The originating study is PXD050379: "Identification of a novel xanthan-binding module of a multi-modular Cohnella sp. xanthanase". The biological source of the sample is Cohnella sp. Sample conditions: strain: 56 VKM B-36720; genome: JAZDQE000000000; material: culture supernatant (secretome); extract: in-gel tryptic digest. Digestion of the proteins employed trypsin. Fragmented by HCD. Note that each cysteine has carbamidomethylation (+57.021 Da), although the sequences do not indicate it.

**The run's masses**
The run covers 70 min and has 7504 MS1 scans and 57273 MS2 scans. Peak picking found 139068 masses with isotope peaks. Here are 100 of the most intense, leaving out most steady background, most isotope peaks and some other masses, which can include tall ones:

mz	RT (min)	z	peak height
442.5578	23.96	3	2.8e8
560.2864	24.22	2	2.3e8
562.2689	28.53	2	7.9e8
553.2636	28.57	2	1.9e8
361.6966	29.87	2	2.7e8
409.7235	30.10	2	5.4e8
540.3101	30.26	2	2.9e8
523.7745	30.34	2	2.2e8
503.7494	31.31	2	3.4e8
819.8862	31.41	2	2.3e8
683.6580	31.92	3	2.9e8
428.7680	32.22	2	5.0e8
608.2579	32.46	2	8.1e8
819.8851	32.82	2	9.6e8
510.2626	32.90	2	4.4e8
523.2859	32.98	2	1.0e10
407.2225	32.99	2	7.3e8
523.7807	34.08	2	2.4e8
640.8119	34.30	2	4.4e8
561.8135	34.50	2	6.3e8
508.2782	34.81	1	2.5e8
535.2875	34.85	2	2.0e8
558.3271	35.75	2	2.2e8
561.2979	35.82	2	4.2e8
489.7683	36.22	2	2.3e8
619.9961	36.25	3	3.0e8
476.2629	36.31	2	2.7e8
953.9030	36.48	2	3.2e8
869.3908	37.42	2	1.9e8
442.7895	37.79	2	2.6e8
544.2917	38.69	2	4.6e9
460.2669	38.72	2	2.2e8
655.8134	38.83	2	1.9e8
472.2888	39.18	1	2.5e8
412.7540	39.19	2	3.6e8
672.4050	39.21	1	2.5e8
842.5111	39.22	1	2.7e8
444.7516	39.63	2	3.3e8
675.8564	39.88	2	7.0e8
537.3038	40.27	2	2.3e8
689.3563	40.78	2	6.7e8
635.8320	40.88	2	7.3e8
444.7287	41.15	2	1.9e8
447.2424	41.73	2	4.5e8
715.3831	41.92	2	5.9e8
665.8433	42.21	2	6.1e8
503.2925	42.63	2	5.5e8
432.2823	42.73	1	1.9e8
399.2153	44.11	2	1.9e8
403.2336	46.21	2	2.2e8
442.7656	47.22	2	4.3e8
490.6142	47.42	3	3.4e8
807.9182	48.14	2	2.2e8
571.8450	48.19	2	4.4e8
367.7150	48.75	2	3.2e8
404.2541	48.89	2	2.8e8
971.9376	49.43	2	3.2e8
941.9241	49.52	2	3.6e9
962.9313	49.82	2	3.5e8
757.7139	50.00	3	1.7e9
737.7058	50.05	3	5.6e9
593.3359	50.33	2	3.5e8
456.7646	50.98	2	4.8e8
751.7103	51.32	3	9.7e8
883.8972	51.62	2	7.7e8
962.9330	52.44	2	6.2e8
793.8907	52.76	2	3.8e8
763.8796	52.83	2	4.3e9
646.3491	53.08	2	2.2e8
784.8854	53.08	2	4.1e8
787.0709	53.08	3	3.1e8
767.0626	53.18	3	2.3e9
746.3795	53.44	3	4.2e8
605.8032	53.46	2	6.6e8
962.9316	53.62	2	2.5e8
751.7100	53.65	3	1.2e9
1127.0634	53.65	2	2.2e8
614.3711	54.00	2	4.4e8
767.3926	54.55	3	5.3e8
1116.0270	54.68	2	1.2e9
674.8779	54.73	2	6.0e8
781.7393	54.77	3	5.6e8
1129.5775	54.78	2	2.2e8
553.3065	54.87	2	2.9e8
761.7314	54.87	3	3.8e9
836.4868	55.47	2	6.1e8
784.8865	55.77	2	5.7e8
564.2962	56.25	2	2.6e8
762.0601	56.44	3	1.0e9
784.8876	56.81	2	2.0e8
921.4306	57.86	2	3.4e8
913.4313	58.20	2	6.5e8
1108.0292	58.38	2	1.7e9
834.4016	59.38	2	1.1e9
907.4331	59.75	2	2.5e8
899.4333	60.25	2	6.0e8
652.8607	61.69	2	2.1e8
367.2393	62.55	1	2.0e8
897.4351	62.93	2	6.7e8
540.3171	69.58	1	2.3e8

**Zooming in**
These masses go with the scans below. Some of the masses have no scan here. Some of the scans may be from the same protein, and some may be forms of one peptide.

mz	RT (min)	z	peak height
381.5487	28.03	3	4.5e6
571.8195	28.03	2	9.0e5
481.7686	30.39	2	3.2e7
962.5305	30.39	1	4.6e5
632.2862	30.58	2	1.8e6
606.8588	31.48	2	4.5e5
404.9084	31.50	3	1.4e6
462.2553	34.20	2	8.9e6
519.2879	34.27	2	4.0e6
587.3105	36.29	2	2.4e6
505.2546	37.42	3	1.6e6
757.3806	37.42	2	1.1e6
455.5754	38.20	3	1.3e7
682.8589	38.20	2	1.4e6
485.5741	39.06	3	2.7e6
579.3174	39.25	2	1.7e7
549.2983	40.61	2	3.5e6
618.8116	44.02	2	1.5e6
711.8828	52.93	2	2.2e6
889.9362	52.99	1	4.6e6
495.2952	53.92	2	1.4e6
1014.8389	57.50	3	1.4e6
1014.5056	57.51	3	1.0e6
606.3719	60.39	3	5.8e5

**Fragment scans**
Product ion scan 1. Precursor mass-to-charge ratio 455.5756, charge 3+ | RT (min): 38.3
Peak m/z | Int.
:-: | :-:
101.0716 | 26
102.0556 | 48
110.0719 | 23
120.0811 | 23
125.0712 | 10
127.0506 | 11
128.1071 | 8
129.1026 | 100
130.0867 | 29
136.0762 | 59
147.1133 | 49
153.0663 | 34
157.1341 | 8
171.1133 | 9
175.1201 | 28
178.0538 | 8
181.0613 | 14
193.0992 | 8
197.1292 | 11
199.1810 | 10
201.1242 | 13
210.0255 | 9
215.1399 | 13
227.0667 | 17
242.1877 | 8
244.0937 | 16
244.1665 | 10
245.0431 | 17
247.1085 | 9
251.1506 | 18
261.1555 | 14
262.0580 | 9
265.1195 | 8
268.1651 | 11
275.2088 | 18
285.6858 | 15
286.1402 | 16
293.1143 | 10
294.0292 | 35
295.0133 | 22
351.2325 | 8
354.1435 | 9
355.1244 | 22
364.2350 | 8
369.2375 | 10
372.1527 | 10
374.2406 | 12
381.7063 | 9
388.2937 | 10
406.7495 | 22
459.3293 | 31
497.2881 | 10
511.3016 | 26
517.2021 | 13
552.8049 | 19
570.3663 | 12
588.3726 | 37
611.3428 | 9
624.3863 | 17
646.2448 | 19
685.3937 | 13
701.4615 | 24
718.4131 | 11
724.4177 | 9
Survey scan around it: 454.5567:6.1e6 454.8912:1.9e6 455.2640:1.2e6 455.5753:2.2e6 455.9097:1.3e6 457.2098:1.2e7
What each peak is: none made
Peptide matches: none found

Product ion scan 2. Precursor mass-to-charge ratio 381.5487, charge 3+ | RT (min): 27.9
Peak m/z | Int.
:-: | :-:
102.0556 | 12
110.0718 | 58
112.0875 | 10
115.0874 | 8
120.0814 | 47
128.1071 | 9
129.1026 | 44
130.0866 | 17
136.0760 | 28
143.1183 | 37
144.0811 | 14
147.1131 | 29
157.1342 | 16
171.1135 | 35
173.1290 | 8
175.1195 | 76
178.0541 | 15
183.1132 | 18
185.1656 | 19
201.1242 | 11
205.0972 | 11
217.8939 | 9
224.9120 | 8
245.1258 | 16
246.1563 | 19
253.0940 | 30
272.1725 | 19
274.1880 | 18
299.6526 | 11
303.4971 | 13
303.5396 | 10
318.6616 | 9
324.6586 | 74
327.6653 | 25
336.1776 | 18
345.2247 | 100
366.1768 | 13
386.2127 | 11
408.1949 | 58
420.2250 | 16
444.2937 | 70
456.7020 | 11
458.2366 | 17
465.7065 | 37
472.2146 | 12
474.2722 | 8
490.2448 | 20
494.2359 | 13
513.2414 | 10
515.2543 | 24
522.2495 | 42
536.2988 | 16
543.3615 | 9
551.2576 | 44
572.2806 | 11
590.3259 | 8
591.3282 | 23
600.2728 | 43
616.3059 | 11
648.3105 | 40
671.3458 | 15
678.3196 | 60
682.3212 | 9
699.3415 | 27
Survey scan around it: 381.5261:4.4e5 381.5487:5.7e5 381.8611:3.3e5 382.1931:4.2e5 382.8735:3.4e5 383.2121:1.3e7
What each peak is: [(102.0556, "imm(E)"), (112.0875, "imm(R-NH3)"), (175.1195, "y1"), (274.1880, "y2"), (345.2247, "y3"), (444.2937, "y4"), (472.2146, "b4"), (536.2988, "y9^2"), (543.3615, "y5"), (572.2806, "a5"), (600.2728, "b5"), (671.3458, "a6"), (682.3212, "b6-NH3"), (699.3415, "b6")]
Peptide matches:
#1 ADREQVVAVR (prob. 99%)
Source protein: DUF3892 domain-containing protein (KB449_10095, A0ABT6TEY7, Cohnella hashimotonis)

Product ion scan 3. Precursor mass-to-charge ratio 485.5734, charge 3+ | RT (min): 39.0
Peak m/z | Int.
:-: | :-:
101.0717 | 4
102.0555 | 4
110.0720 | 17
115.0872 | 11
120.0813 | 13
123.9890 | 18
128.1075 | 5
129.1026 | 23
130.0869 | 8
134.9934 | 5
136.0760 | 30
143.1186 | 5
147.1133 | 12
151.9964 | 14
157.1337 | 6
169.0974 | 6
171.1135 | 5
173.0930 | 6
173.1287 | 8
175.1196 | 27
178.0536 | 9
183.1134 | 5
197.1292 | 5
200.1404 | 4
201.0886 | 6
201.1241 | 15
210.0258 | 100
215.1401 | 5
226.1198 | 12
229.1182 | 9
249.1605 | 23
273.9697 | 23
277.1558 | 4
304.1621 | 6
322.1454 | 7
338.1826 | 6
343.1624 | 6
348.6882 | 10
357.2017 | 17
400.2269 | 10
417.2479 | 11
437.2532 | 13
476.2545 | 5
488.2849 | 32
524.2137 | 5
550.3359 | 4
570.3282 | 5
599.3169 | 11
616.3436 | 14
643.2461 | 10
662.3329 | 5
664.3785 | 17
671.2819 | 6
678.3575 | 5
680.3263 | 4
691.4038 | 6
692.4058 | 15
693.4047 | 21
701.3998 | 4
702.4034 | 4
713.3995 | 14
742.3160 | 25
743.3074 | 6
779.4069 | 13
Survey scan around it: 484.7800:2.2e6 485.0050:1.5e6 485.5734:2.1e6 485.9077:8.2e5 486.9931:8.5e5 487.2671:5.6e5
What each peak is: [(101.0717, "imm(Q)"), (102.0555, "imm(E)"), (110.0720, "imm(H)"), (120.0813, "imm(F)"), (175.1196, "y1"), (304.1621, "y2"), (348.6882, "y6-NH3^2"), (357.2017, "y6^2"), (417.2479, "y3"), (488.2849, "y4"), (524.2137, "b5"), (599.3169, "y5-NH3"), (616.3436, "y5"), (671.2819, "b6"), (713.3995, "y6"), (742.3160, "b7")]
Peptide matches:
#1 VDGHDFAPQALER (prob. 99%)
Source protein: UDP-N-acetylmuramoyl-L-alanyl-D-glutamate--2,6-diaminopimelate ligase (murE, A0ABT6TI97, Cohnella hashimotonis)

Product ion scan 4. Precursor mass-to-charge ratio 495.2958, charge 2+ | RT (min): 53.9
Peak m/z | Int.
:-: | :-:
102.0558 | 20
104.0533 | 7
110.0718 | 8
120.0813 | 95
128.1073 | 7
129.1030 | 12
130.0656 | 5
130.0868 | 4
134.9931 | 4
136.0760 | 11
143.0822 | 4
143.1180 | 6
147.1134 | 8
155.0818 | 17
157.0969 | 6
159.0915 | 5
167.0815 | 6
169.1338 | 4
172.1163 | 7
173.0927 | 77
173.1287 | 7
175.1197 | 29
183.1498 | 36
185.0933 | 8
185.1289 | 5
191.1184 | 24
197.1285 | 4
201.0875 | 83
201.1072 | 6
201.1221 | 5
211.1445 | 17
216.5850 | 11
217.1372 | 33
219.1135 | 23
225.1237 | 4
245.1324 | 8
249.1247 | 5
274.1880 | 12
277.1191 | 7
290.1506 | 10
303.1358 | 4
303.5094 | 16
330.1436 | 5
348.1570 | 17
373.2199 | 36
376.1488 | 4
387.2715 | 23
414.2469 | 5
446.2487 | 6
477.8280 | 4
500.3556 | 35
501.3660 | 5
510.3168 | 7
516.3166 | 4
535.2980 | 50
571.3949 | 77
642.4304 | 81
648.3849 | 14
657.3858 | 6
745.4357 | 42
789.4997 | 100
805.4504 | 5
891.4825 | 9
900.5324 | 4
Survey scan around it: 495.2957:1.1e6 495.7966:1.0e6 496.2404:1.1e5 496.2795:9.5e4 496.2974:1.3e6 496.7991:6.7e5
What each peak is: [(102.0558, "imm(E)"), (120.0813, "imm(F)"), (143.0822, "AA internal"), (173.0927, "a2"), (175.1197, "y1"), (185.1289, "AI internal"), (191.1184, "FA-CO internal"), (201.0875, "b2"), (219.1135, "FA internal"), (249.1247, "EF-CO internal"), (274.1880, "y2"), (277.1191, "EF internal"), (290.1506, "FAA internal"), (330.1436, "b3-H2O"), (348.1570, "b3"), (387.2715, "y3"), (500.3556, "y4"), (571.3949, "y5"), (642.4304, "y6"), (789.4997, "y7"), (900.5324, "y8-H2O")]
Peptide matches:
#1 AEFAAILVR (prob. 35%)
#2 AEFAAIIVR (prob. 30%)
#3 AEFAALLVR (prob. 30%)
Source protein: NHL repeat-containing protein (DFP98_11675, A0A3D9JME7, Cohnella phaseoli)

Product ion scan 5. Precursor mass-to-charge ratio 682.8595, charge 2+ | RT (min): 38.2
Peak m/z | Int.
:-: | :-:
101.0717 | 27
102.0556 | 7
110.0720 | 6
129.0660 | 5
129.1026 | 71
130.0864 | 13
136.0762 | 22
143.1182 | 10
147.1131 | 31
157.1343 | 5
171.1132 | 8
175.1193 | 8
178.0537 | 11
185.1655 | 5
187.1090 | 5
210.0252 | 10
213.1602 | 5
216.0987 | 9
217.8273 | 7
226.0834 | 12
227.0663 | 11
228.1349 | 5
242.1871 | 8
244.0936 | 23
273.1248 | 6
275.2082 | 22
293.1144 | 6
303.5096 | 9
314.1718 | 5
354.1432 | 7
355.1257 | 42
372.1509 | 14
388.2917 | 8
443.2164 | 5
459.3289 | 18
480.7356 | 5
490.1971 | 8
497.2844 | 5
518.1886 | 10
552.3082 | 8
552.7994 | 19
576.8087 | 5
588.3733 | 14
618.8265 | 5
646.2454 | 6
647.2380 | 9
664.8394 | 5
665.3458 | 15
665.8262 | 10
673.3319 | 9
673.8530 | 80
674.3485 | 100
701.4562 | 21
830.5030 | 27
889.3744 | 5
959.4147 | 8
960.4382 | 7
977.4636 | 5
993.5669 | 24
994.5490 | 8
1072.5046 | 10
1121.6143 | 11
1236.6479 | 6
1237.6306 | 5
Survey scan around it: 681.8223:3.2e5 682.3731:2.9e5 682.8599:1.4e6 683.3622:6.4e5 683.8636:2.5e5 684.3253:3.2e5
What each peak is: none made
Peptide matches: no reliable match

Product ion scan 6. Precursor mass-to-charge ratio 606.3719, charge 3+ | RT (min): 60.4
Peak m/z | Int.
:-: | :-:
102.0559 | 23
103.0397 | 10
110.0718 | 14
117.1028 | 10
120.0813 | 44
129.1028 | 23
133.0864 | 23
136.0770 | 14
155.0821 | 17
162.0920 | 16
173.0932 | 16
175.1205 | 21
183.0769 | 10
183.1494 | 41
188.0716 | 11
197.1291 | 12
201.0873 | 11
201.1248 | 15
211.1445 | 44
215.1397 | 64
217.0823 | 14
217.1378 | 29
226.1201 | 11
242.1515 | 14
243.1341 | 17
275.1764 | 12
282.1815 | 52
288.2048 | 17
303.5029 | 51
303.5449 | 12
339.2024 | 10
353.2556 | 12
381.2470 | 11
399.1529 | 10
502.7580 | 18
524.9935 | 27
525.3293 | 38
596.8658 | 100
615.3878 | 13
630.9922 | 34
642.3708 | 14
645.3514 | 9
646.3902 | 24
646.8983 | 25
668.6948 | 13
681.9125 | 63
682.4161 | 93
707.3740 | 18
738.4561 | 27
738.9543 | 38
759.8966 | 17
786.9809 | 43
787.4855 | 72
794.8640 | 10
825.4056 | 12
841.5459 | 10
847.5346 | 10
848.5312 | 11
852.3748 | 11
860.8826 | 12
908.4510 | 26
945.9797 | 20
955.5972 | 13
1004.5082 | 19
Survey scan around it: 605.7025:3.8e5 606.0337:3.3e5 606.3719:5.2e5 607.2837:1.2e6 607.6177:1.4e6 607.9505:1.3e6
What each peak is: [(102.0559, "a1"), (175.1205, "y1"), (215.1397, "a2"), (243.1341, "b2"), (524.9935, "y14^3"), (525.3293, "y14^3 M+1"), (642.3708, "y5"), (646.3902, "y11^2"), (681.9125, "y12^2"), (682.4161, "y12^2 M+1"), (738.4561, "y13^2"), (738.9543, "y13^2 M+1"), (786.9809, "y14^2"), (787.4855, "y14^2 M+1")]
Peptide matches:
#1 ELPLALPQLVVPDVRR at M+2 (prob. 90%)
Source protein: UDP-N-acetylmuramoyl-L-alanyl-D-glutamate--2,6-diaminopimelate ligase (murE, A0ABT6TI97, Cohnella hashimotonis)

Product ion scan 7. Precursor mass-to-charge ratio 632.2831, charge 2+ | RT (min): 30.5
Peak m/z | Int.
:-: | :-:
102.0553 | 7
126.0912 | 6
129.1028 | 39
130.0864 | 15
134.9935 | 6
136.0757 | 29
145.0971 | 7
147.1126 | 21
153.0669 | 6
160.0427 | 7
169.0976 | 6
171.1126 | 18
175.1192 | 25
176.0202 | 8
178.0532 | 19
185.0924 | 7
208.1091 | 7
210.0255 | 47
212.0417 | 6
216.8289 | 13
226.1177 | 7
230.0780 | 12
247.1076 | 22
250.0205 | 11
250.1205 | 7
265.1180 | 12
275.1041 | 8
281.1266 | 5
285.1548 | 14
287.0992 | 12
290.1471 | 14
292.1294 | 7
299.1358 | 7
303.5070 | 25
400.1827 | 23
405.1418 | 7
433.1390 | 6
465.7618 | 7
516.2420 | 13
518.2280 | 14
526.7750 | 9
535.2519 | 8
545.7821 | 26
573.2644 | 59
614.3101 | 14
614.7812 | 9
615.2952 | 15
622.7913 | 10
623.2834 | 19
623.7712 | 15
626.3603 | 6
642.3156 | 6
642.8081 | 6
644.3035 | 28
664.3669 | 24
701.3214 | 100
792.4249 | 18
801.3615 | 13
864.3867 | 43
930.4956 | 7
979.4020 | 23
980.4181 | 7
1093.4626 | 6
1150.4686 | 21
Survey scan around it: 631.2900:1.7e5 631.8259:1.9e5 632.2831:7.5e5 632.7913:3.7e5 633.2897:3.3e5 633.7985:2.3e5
What each peak is: none made
Peptide matches: no confident match

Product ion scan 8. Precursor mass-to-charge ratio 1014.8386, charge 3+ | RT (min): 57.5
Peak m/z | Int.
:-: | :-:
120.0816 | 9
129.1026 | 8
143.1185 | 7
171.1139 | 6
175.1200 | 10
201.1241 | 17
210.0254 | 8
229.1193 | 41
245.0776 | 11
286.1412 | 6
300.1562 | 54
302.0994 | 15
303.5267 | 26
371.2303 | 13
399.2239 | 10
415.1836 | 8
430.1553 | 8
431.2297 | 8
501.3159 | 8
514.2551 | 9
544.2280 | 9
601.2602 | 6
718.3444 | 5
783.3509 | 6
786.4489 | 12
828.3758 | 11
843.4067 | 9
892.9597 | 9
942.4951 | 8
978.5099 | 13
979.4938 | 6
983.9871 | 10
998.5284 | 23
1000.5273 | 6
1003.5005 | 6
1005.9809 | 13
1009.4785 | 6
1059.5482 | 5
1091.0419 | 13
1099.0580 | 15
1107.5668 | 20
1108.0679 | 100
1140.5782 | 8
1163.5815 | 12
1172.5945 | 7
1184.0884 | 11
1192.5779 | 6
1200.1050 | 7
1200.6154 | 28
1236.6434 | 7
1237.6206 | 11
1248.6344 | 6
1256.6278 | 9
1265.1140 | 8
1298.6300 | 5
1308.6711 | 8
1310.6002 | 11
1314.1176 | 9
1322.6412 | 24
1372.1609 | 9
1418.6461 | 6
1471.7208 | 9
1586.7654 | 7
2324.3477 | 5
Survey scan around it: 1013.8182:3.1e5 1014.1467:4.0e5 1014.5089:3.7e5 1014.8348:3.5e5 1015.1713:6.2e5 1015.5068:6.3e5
What each peak is: none made
Peptide matches: none found

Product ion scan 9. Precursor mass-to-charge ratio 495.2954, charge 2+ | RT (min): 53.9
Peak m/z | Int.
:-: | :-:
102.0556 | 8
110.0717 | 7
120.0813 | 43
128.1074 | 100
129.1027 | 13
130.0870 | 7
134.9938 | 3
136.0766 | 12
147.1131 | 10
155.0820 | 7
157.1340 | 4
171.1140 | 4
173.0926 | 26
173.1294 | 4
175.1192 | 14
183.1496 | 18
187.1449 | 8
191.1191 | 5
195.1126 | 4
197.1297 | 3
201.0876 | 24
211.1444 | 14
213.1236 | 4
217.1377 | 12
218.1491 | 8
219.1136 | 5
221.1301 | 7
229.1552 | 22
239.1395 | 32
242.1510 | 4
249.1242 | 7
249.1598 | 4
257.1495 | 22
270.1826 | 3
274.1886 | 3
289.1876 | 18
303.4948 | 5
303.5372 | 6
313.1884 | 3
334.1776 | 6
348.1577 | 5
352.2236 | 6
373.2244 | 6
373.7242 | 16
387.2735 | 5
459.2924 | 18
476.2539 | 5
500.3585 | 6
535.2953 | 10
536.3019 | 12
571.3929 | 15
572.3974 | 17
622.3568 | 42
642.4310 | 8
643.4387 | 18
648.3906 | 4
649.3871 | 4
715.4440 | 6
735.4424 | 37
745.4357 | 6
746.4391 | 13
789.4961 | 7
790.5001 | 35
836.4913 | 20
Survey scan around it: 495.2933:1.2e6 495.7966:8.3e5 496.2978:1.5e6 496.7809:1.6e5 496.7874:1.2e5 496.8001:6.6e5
What each peak is: [(102.0556, "imm(E)"), (120.0813, "imm(F)"), (173.0926, "a2"), (175.1192, "y1"), (201.0876, "b2"), (274.1886, "y2"), (348.1577, "b3"), (387.2735, "y3"), (500.3585, "y4"), (571.3929, "y5"), (642.4310, "y6"), (789.4961, "y7")]
Peptide matches:
#1 AEFAAILVR (prob. 35%)
#2 AEFAAIIVR (prob. 30%)
#3 AEFAALLVR (prob. 30%)
Source protein: NHL repeat-containing protein (DFP98_11675, A0A3D9JME7, Cohnella phaseoli)

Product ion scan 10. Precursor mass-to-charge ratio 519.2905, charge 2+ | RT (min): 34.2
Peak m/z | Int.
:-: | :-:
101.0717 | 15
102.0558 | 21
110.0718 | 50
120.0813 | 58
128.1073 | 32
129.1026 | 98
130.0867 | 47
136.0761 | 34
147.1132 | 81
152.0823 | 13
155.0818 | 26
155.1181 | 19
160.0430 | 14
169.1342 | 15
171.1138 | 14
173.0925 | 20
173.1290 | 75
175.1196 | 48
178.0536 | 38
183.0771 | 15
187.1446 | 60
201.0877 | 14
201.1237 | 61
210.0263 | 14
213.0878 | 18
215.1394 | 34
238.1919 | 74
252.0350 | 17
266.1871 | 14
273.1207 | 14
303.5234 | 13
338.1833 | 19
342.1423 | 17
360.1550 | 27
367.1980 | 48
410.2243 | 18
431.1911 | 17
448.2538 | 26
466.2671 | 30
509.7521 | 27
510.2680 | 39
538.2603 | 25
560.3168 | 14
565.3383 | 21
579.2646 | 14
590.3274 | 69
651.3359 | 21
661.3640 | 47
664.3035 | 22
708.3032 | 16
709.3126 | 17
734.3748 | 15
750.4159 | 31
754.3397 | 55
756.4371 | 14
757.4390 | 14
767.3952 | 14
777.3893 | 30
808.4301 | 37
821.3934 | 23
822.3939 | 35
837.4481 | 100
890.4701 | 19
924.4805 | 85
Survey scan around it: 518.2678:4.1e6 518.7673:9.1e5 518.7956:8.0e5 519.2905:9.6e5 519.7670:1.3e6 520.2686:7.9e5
What each peak is: [(101.0717, "imm(Q)"), (129.1026, "y1-H2O"), (130.0867, "y1-NH3"), (136.0761, "imm(Y)"), (147.1132, "y1"), (173.1290, "a2"), (201.1237, "b2"), (273.1207, "SGQ internal"), (360.1550, "SSGQ internal"), (367.1980, "y3"), (410.2243, "y8-H2O^2"), (466.2671, "y4"), (565.3383, "y5"), (750.4159, "y7"), (837.4481, "y8"), (924.4805, "y9")]
Peptide matches:
#1 LSSGQVVGYK (prob. 90%)
Source protein: DUF3892 domain-containing protein (KB449_10095, A0ABT6TEY7, Cohnella hashimotonis)
Likely also present: ETFAAAATTR (2+, m/z 519.77): y1 175.1196, y4 448.2538, y6 590.3274, y7 661.3640, y8 808.4301

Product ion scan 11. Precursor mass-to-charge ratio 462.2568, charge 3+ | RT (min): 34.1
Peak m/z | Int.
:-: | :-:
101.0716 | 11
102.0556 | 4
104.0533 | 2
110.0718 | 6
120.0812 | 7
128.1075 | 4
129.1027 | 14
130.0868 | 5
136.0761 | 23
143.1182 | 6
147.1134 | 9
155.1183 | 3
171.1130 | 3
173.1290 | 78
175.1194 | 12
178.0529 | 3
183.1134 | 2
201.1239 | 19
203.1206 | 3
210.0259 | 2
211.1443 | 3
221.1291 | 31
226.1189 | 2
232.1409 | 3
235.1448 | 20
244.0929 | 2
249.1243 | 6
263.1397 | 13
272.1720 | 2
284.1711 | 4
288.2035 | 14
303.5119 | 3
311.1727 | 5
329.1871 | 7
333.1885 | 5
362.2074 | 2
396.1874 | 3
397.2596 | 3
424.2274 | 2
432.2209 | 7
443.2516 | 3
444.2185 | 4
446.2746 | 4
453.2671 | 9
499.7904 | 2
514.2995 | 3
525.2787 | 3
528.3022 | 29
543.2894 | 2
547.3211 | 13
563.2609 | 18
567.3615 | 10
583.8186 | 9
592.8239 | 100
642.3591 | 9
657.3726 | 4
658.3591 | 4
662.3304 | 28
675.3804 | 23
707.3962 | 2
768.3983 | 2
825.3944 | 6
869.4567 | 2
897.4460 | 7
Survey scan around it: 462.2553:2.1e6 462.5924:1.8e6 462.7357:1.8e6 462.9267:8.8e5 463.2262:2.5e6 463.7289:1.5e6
What each peak is: [(101.0716, "imm(Q)"), (102.0556, "imm(E)"), (143.1182, "GI-CO internal"), (171.1130, "GI internal"), (173.1290, "a2"), (175.1194, "y1"), (183.1134, "b2-H2O"), (201.1239, "b2"), (226.1189, "QP internal"), (288.2035, "y2"), (443.2516, "y7^2"), (499.7904, "y8^2"), (514.2995, "y4"), (528.3022, "y9^2"), (583.8186, "y10-H2O^2"), (592.8239, "y10^2"), (642.3591, "y5")]
Peptide matches:
#1 TVEGISRQPELR (prob. 98%)
Source protein: ATP synthase subunit c (atpE, A0ABT6TTS3, Cohnella hashimotonis)

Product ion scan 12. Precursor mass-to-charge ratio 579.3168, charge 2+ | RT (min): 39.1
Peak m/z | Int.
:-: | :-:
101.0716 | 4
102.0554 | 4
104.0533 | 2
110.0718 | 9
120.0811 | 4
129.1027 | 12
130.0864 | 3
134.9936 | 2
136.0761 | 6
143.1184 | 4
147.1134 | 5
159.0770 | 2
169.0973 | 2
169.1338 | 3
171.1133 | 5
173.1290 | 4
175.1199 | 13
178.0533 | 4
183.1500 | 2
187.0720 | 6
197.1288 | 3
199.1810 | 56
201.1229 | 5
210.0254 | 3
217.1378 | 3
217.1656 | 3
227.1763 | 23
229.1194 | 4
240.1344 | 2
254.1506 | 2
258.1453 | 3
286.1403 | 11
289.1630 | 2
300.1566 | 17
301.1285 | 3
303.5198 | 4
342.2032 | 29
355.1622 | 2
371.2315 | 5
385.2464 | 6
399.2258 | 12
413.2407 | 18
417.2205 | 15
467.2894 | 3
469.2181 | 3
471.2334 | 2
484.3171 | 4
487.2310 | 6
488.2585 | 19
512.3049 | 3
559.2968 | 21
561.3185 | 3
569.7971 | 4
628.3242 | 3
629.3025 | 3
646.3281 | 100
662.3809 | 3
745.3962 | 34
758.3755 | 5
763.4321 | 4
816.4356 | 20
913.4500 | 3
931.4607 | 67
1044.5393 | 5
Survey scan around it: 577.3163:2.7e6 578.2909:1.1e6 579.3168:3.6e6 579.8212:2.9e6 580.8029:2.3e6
What each peak is: [(143.1184, "AV-CO internal"), (159.0770, "SA internal"), (171.1133, "AV internal"), (175.1199, "y1"), (187.0720, "DA internal"), (199.1810, "a2"), (201.1229, "LD-CO internal"), (227.1763, "b2"), (229.1194, "LD internal"), (240.1344, "AVS-H2O internal"), (258.1453, "AVS internal"), (286.1403, "DAV internal"), (289.1630, "y2"), (300.1566, "LDA internal"), (342.2032, "b3"), (385.2464, "a4"), (399.2258, "LDAV internal"), (413.2407, "b4"), (417.2205, "y4"), (471.2334, "y5-NH3"), (484.3171, "a5"), (488.2585, "y5"), (512.3049, "b5"), (559.2968, "y6"), (628.3242, "y7-H2O"), (629.3025, "y7-NH3"), (646.3281, "y7"), (745.3962, "y8"), (816.4356, "y9"), (913.4500, "y10-H2O"), (931.4607, "y10"), (1044.5393, "y11")]
Peptide matches:
#1 LLDAVSAAGANR (prob. 99%)
Source protein: SIMPL domain-containing protein (KB449_27935, A0ABT6TPN0, Cohnella hashimotonis)

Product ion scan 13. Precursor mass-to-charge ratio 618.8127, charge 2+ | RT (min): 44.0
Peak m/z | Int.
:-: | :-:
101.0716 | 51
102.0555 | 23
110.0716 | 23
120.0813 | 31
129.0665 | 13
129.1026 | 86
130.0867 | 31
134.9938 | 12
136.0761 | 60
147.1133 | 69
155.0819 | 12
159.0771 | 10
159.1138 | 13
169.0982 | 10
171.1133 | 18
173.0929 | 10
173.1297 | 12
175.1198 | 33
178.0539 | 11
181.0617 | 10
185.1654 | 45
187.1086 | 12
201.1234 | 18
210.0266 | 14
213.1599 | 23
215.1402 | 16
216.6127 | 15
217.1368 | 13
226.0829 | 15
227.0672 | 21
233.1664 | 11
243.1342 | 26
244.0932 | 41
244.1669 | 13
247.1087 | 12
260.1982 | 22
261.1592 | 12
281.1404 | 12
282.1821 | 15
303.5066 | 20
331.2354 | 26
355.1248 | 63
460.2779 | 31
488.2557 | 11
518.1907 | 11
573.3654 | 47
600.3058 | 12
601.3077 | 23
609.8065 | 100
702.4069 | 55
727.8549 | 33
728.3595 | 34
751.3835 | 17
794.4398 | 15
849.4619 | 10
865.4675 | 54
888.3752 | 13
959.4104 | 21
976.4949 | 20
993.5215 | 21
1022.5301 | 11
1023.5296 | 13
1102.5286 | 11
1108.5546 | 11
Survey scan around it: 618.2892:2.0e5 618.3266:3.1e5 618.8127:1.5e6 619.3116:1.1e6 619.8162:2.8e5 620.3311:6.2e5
What each peak is: none made
Peptide matches: unassigned

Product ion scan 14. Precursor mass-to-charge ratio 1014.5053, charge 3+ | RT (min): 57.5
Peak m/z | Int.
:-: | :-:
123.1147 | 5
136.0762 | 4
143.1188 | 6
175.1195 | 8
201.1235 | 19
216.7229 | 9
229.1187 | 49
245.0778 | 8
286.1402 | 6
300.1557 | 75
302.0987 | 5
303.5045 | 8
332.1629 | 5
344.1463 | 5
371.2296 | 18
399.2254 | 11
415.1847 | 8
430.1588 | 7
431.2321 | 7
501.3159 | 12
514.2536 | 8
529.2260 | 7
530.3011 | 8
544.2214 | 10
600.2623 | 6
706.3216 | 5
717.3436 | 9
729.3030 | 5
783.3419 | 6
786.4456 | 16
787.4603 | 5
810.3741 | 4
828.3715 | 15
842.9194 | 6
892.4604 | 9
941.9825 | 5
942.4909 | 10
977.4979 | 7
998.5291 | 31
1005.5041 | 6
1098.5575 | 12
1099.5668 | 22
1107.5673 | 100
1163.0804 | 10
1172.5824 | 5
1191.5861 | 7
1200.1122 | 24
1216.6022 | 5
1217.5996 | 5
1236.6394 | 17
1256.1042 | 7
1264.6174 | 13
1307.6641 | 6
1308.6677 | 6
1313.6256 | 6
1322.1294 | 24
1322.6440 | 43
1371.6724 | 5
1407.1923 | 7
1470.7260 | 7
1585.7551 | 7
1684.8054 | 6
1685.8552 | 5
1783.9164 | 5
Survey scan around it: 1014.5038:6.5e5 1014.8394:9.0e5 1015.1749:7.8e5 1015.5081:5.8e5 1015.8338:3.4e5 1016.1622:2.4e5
What each peak is: [(136.0762, "imm(Y)"), (175.1195, "y1"), (201.1235, "a2"), (229.1187, "b2"), (245.0778, "DE internal"), (286.1402, "AVD internal"), (300.1557, "b3"), (302.0987, "DEG internal"), (332.1629, "PYA internal"), (344.1463, "VDE internal"), (371.2296, "a4"), (399.2254, "b4"), (415.1847, "EAVD internal"), (430.1588, "DEGQ internal"), (431.2321, "PYAV internal"), (501.3159, "y4"), (514.2536, "b5"), (530.3011, "PYAVV internal"), (786.4456, "y7"), (810.3741, "b8-H2O"), (828.3715, "b8"), (842.9194, "y15^2"), (892.4604, "y16^2"), (941.9825, "y17^2"), (942.4909, "y17^2 M+1"), (977.4979, "y18^2"), (998.5291, "y9"), (1098.5575, "y20-H2O^2"), (1099.5668, "y10"), (1107.5673, "y20^2"), (1163.0804, "y21-NH3^2"), (1191.5861, "y22-NH3^2"), (1200.1122, "y22^2"), (1236.6394, "y11"), (1256.1042, "y23-NH3^2"), (1264.6174, "y23^2"), (1307.6641, "y12"), (1308.6677, "y12 M+1"), (1313.6256, "y24-NH3^2"), (1322.1294, "y24^2"), (1371.6724, "y25^2"), (1407.1923, "y26^2"), (1470.7260, "y13"), (1585.7551, "y14"), (1684.8054, "y15"), (1783.9164, "y16")]
Peptide matches:
#1 VEAVDEGQPYAVVVDYAHTPDGLDNVLR (prob. 99%)
Source protein: UDP-N-acetylmuramoyl-L-alanyl-D-glutamate--2,6-diaminopimelate ligase (murE, A0ABT6TI97, Cohnella hashimotonis)

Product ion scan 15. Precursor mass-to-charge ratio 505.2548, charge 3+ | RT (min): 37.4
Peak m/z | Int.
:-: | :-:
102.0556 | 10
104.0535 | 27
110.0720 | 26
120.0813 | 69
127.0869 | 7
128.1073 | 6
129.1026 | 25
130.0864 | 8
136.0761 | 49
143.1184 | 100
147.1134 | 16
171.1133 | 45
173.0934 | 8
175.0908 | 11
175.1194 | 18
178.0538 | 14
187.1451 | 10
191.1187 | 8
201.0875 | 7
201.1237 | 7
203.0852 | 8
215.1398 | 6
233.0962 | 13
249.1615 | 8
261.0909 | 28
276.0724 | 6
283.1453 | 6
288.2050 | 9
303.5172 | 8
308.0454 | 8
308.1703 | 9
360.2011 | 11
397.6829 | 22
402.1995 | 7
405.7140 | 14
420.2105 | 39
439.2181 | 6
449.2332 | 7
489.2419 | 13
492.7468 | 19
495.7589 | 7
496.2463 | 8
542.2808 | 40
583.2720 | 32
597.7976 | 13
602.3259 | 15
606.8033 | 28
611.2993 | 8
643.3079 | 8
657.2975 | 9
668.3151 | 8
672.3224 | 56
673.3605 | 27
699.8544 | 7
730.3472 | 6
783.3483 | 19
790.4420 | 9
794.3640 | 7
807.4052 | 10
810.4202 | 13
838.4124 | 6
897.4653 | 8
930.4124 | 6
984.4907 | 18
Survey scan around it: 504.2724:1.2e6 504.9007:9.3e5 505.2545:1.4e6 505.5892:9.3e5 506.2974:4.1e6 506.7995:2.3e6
What each peak is: [(102.0556, "imm(E)"), (104.0535, "imm(M)"), (110.0720, "imm(H)"), (143.1184, "a2"), (171.1133, "b2"), (175.1194, "y1"), (233.0962, "ME-CO internal"), (261.0909, "ME internal"), (360.2011, "y3"), (405.7140, "y7^2"), (449.2332, "y8^2"), (489.2419, "y4"), (492.7468, "y9^2"), (542.2808, "y10^2"), (597.7976, "y11-H2O^2"), (602.3259, "y5"), (606.8033, "y11^2"), (672.3224, "y12^2"), (673.3605, "y6"), (810.4202, "y7"), (897.4653, "y8"), (984.4907, "y9")]
Peptide matches:
#1 AVMEVSSHALEQGR (prob. 99%)
Source protein: UDP-N-acetylmuramoyl-L-alanyl-D-glutamate--2,6-diaminopimelate ligase (murE, A0ABT6TI97, Cohnella hashimotonis)

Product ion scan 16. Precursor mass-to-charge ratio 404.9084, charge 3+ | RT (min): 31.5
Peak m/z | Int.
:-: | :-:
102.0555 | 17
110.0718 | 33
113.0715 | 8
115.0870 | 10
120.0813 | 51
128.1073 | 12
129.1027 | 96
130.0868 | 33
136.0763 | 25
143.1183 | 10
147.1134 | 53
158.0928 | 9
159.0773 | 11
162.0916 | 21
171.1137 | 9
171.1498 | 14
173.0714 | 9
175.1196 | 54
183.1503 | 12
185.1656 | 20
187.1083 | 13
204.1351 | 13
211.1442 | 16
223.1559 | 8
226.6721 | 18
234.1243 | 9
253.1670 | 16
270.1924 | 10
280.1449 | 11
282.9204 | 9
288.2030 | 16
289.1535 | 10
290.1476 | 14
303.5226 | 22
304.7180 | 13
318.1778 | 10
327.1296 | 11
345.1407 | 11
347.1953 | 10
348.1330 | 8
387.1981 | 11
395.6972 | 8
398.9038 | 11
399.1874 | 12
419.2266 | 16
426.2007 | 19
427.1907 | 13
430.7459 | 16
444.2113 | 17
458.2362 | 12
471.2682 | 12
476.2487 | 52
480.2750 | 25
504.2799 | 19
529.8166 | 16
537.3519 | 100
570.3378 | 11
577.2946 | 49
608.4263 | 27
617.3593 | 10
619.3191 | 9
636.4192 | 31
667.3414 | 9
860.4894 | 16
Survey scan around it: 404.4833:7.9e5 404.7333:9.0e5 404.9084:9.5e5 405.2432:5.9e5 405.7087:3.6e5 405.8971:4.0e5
What each peak is: [(129.1027, "y1-H2O"), (130.0868, "y1-NH3"), (147.1134, "y1"), (175.1196, "b3-H2O^2"), (187.1083, "y2-NH3"), (204.1351, "y2"), (253.1670, "b2-NH3"), (270.1924, "b2"), (280.1449, "y6-H2O^2"), (289.1535, "y6^2"), (318.1778, "y3"), (398.9038, "precursor-H2O^3"), (419.2266, "y4"), (458.2362, "y5-H2O"), (476.2487, "y5"), (537.3519, "b5"), (577.2946, "y6"), (608.4263, "a6"), (636.4192, "b6")]
Peptide matches:
#1 LRPIGVTGTNGK (prob. 99%)
Source protein: UDP-N-acetylmuramoyl-L-alanyl-D-glutamate--2,6-diaminopimelate ligase (murE, A0ABT6TI97, Cohnella hashimotonis)

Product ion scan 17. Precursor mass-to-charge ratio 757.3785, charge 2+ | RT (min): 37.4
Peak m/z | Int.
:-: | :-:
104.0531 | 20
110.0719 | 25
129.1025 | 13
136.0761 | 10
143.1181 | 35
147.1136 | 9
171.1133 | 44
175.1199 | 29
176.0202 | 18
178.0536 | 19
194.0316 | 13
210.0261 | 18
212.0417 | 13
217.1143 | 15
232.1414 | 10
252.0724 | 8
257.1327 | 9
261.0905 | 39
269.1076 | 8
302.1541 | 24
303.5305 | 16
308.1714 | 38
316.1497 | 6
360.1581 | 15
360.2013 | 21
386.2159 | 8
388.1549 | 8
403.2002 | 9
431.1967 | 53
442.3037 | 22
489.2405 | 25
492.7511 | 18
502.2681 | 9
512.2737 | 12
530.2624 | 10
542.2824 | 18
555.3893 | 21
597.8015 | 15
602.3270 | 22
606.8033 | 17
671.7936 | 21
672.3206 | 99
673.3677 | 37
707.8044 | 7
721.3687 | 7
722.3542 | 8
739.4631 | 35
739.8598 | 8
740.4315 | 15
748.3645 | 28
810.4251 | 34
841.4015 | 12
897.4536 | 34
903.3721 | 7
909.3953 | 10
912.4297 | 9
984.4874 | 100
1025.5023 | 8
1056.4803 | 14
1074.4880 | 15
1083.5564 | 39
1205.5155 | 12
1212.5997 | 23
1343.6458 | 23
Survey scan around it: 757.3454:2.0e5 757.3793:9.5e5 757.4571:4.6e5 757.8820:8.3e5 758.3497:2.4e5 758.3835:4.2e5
The same neutral mass as scan 15, at another charge and at about the same time. Shared peaks include scan 15's y6, y7, y8, y9, y9^2, y10^2, y11^2 and y12^2.
What each peak is: [(104.0531, "imm(M)"), (110.0719, "imm(H)"), (143.1181, "a2"), (171.1133, "b2"), (175.1199, "y1"), (232.1414, "y2"), (261.0905, "ME internal"), (302.1541, "b3"), (316.1497, "EVS internal"), (360.1581, "VME internal"), (360.2013, "y3"), (403.2002, "a4"), (431.1967, "b4"), (489.2405, "y4"), (492.7511, "y9^2"), (502.2681, "a5"), (530.2624, "b5"), (542.2824, "y10^2"), (597.8015, "y11-H2O^2"), (602.3270, "y5"), (606.8033, "y11^2"), (672.3206, "y12^2"), (673.3677, "y6"), (748.3645, "precursor-H2O^2"), (810.4251, "y7"), (841.4015, "b8"), (897.4536, "y8"), (912.4297, "b9"), (984.4874, "y9"), (1025.5023, "b10"), (1083.5564, "y10"), (1212.5997, "y11"), (1343.6458, "y12")]
Peptide matches:
#1 AVMEVSSHALEQGR (prob. 99%)
Source protein: UDP-N-acetylmuramoyl-L-alanyl-D-glutamate--2,6-diaminopimelate ligase (murE, A0ABT6TI97, Cohnella hashimotonis)

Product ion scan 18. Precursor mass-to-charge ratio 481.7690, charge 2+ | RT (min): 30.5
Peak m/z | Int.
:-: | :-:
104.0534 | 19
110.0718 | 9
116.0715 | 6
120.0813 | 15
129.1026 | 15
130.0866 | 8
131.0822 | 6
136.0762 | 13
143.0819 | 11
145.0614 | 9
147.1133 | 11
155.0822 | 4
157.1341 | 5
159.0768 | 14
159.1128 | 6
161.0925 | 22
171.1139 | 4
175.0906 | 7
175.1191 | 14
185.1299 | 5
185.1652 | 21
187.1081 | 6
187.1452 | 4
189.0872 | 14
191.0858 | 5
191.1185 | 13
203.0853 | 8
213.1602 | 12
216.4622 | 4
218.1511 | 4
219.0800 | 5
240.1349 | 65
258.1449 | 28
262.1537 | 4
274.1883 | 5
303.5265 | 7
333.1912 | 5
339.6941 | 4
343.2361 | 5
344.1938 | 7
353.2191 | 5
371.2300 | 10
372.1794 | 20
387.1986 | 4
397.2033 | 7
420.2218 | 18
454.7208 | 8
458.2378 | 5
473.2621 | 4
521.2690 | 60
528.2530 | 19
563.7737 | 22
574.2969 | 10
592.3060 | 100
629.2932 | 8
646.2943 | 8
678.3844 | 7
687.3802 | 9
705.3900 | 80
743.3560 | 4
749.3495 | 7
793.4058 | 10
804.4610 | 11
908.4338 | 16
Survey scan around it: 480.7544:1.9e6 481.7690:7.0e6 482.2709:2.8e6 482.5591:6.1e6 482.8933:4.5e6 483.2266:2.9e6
What each peak is: [(131.0822, "a2"), (157.1341, "LA-CO internal"), (159.0768, "b2"), (159.1128, "SV-CO internal"), (161.0925, "TS-CO internal"), (175.1191, "y1"), (185.1299, "LA internal"), (185.1652, "VL-CO internal"), (187.1081, "SV internal"), (189.0872, "TS internal"), (213.1602, "VL internal"), (240.1349, "b3-H2O"), (258.1449, "b3"), (262.1537, "y2"), (333.1912, "y3"), (343.2361, "a4"), (344.1938, "y7-H2O^2"), (353.2191, "b4-H2O"), (371.2300, "b4"), (420.2218, "y4"), (521.2690, "y5"), (574.2969, "y6-H2O"), (592.3060, "y6"), (687.3802, "y7-H2O"), (705.3900, "y7"), (804.4610, "y8")]
Peptide matches:
#1 ASVLATSASR (prob. 99%)
Source protein: SIMPL domain-containing protein (KB449_27935, A0ABT6TPN0, Cohnella hashimotonis)

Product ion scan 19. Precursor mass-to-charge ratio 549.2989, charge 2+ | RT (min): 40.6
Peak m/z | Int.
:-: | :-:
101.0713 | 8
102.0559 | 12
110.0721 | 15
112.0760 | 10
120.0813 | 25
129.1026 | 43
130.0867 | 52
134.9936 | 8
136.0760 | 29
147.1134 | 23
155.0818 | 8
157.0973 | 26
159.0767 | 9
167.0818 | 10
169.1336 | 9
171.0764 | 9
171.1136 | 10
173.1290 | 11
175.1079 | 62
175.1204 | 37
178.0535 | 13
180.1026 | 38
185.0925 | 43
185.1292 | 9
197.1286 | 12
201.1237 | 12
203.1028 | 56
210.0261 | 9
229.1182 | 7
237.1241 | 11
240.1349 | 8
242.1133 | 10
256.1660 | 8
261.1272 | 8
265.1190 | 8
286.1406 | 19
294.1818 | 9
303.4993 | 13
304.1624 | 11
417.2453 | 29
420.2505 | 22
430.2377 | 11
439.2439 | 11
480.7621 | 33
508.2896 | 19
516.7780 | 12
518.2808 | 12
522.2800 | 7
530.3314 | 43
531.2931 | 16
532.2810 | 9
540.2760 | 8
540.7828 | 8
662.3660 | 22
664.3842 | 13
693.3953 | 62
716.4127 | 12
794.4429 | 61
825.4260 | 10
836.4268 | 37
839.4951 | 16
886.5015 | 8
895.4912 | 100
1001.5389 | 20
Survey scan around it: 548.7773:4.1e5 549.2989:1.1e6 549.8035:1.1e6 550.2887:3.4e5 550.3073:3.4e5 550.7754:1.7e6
What each peak is: [(102.0559, "imm(E)"), (136.0760, "imm(Y)"), (175.1079, "a2"), (175.1204, "y1"), (185.0925, "b2-H2O"), (203.1028, "b2"), (237.1241, "TY-CO internal"), (265.1190, "TY internal"), (286.1406, "b3-H2O"), (304.1624, "y2"), (417.2453, "y3"), (439.2439, "y7-H2O^2"), (530.3314, "y4"), (540.7828, "precursor-NH3^2"), (693.3953, "y5"), (895.4912, "y7")]
Peptide matches:
#1 TTTTYLIER (prob. 99%)
Source protein: UDP-N-acetylmuramoyl-L-alanyl-D-glutamate--2,6-diaminopimelate ligase (murE, A0ABT6TI97, Cohnella hashimotonis)

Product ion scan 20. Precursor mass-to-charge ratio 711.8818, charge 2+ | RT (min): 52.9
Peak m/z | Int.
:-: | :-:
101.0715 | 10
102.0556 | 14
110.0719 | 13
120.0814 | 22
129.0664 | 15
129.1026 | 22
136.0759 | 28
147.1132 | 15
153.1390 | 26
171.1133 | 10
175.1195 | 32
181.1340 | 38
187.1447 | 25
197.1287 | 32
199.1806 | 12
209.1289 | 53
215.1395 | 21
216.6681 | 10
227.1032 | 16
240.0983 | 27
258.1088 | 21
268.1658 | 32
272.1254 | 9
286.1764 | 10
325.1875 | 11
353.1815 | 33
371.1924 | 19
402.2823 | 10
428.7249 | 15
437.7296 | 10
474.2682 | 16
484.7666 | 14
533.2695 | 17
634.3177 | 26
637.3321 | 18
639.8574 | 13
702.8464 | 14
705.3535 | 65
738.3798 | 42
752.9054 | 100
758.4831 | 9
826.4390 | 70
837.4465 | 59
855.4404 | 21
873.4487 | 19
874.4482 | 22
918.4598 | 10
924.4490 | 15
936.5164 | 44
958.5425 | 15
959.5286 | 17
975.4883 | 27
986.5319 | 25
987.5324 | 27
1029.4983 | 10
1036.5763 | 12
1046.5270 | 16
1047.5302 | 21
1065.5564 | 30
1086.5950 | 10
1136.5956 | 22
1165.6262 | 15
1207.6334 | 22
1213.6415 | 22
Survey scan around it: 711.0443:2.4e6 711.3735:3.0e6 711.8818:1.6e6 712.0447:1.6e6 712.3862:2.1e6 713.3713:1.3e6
What each peak is: [(102.0556, "imm(E)"), (136.0759, "imm(Y)"), (175.1195, "y1"), (187.1447, "a2"), (197.1287, "b2-H2O"), (215.1395, "b2"), (268.1658, "b3-H2O"), (272.1254, "AAE internal"), (286.1764, "b3"), (371.1924, "AAEV internal"), (474.2682, "y4"), (637.3321, "y5"), (738.3798, "y6"), (837.4465, "y7"), (936.5164, "y8"), (1065.5564, "y9"), (1136.5956, "y10"), (1207.6334, "y11")]
Peptide matches:
#1 LTAAEVVTYGIER at M+1 (prob. 90%)
Source protein: UDP-N-acetylmuramoyl-L-alanyl-D-glutamate--2,6-diaminopimelate ligase (murE, A0ABT6TI97, Cohnella hashimotonis)

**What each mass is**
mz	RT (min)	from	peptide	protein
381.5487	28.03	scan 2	ADREQVVAVR	DUF3892 domain-containing protein (A0ABT6TEY7)
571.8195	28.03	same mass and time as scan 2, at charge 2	ADREQVVAVR	DUF3892 domain-containing protein (A0ABT6TEY7)
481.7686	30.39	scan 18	ASVLATSASR	SIMPL domain-containing protein (A0ABT6TPN0)
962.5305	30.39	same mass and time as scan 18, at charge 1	ASVLATSASR	SIMPL domain-containing protein (A0ABT6TPN0)
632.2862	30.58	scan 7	no label	-
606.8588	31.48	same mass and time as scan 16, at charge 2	LRPIGVTGTNGK	murE
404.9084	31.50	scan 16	LRPIGVTGTNGK	murE
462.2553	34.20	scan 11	TVEGISRQPELR	atpE
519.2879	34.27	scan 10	LSSGQVVGYK	DUF3892 domain-containing protein (A0ABT6TEY7)
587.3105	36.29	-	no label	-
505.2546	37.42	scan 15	AVMEVSSHALEQGR	murE
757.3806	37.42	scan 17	AVMEVSSHALEQGR	murE
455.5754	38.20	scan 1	no label	-
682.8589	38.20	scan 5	no label	-
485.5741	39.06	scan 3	VDGHDFAPQALER	murE
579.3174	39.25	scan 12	LLDAVSAAGANR	SIMPL domain-containing protein (A0ABT6TPN0)
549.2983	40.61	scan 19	TTTTYLIER	murE
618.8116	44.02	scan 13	no label	-
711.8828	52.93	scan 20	LTAAEVVTYGIER at M+1	murE
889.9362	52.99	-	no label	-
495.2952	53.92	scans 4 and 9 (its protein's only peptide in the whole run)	AEFAAILVR (I or L uncertain)	NHL repeat-containing protein (A0A3D9JME7) (rests on one peptide)
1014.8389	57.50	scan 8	no label	-
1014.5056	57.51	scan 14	VEAVDEGQPYAVVVDYAHTPDGLDNVLR	murE
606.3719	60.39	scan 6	ELPLALPQLVVPDVRR at M+2	murE

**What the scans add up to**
- Scans 2 and 10: 2 peptides of DUF3892 domain-containing protein (KB449_10095, A0ABT6TEY7, Cohnella hashimotonis). These scans cover residues 2-11 and 23-32 of its 76 residues.
- Scans 3, 6, 14, 15, 16, 17, 19 and 20: 7 peptides of UDP-N-acetylmuramoyl-L-alanyl-D-glutamate--2,6-diaminopimelate ligase (murE, A0ABT6TI97, Cohnella hashimotonis). These scans cover residues 47-59, 69-84, 101-121, 172-185, 253-265 and 338-365 of its 495 residues.
- Scans 12 and 18: 2 peptides of SIMPL domain-containing protein (KB449_27935, A0ABT6TPN0, Cohnella hashimotonis). These scans cover residues 148-159 and 189-198 of its 256 residues.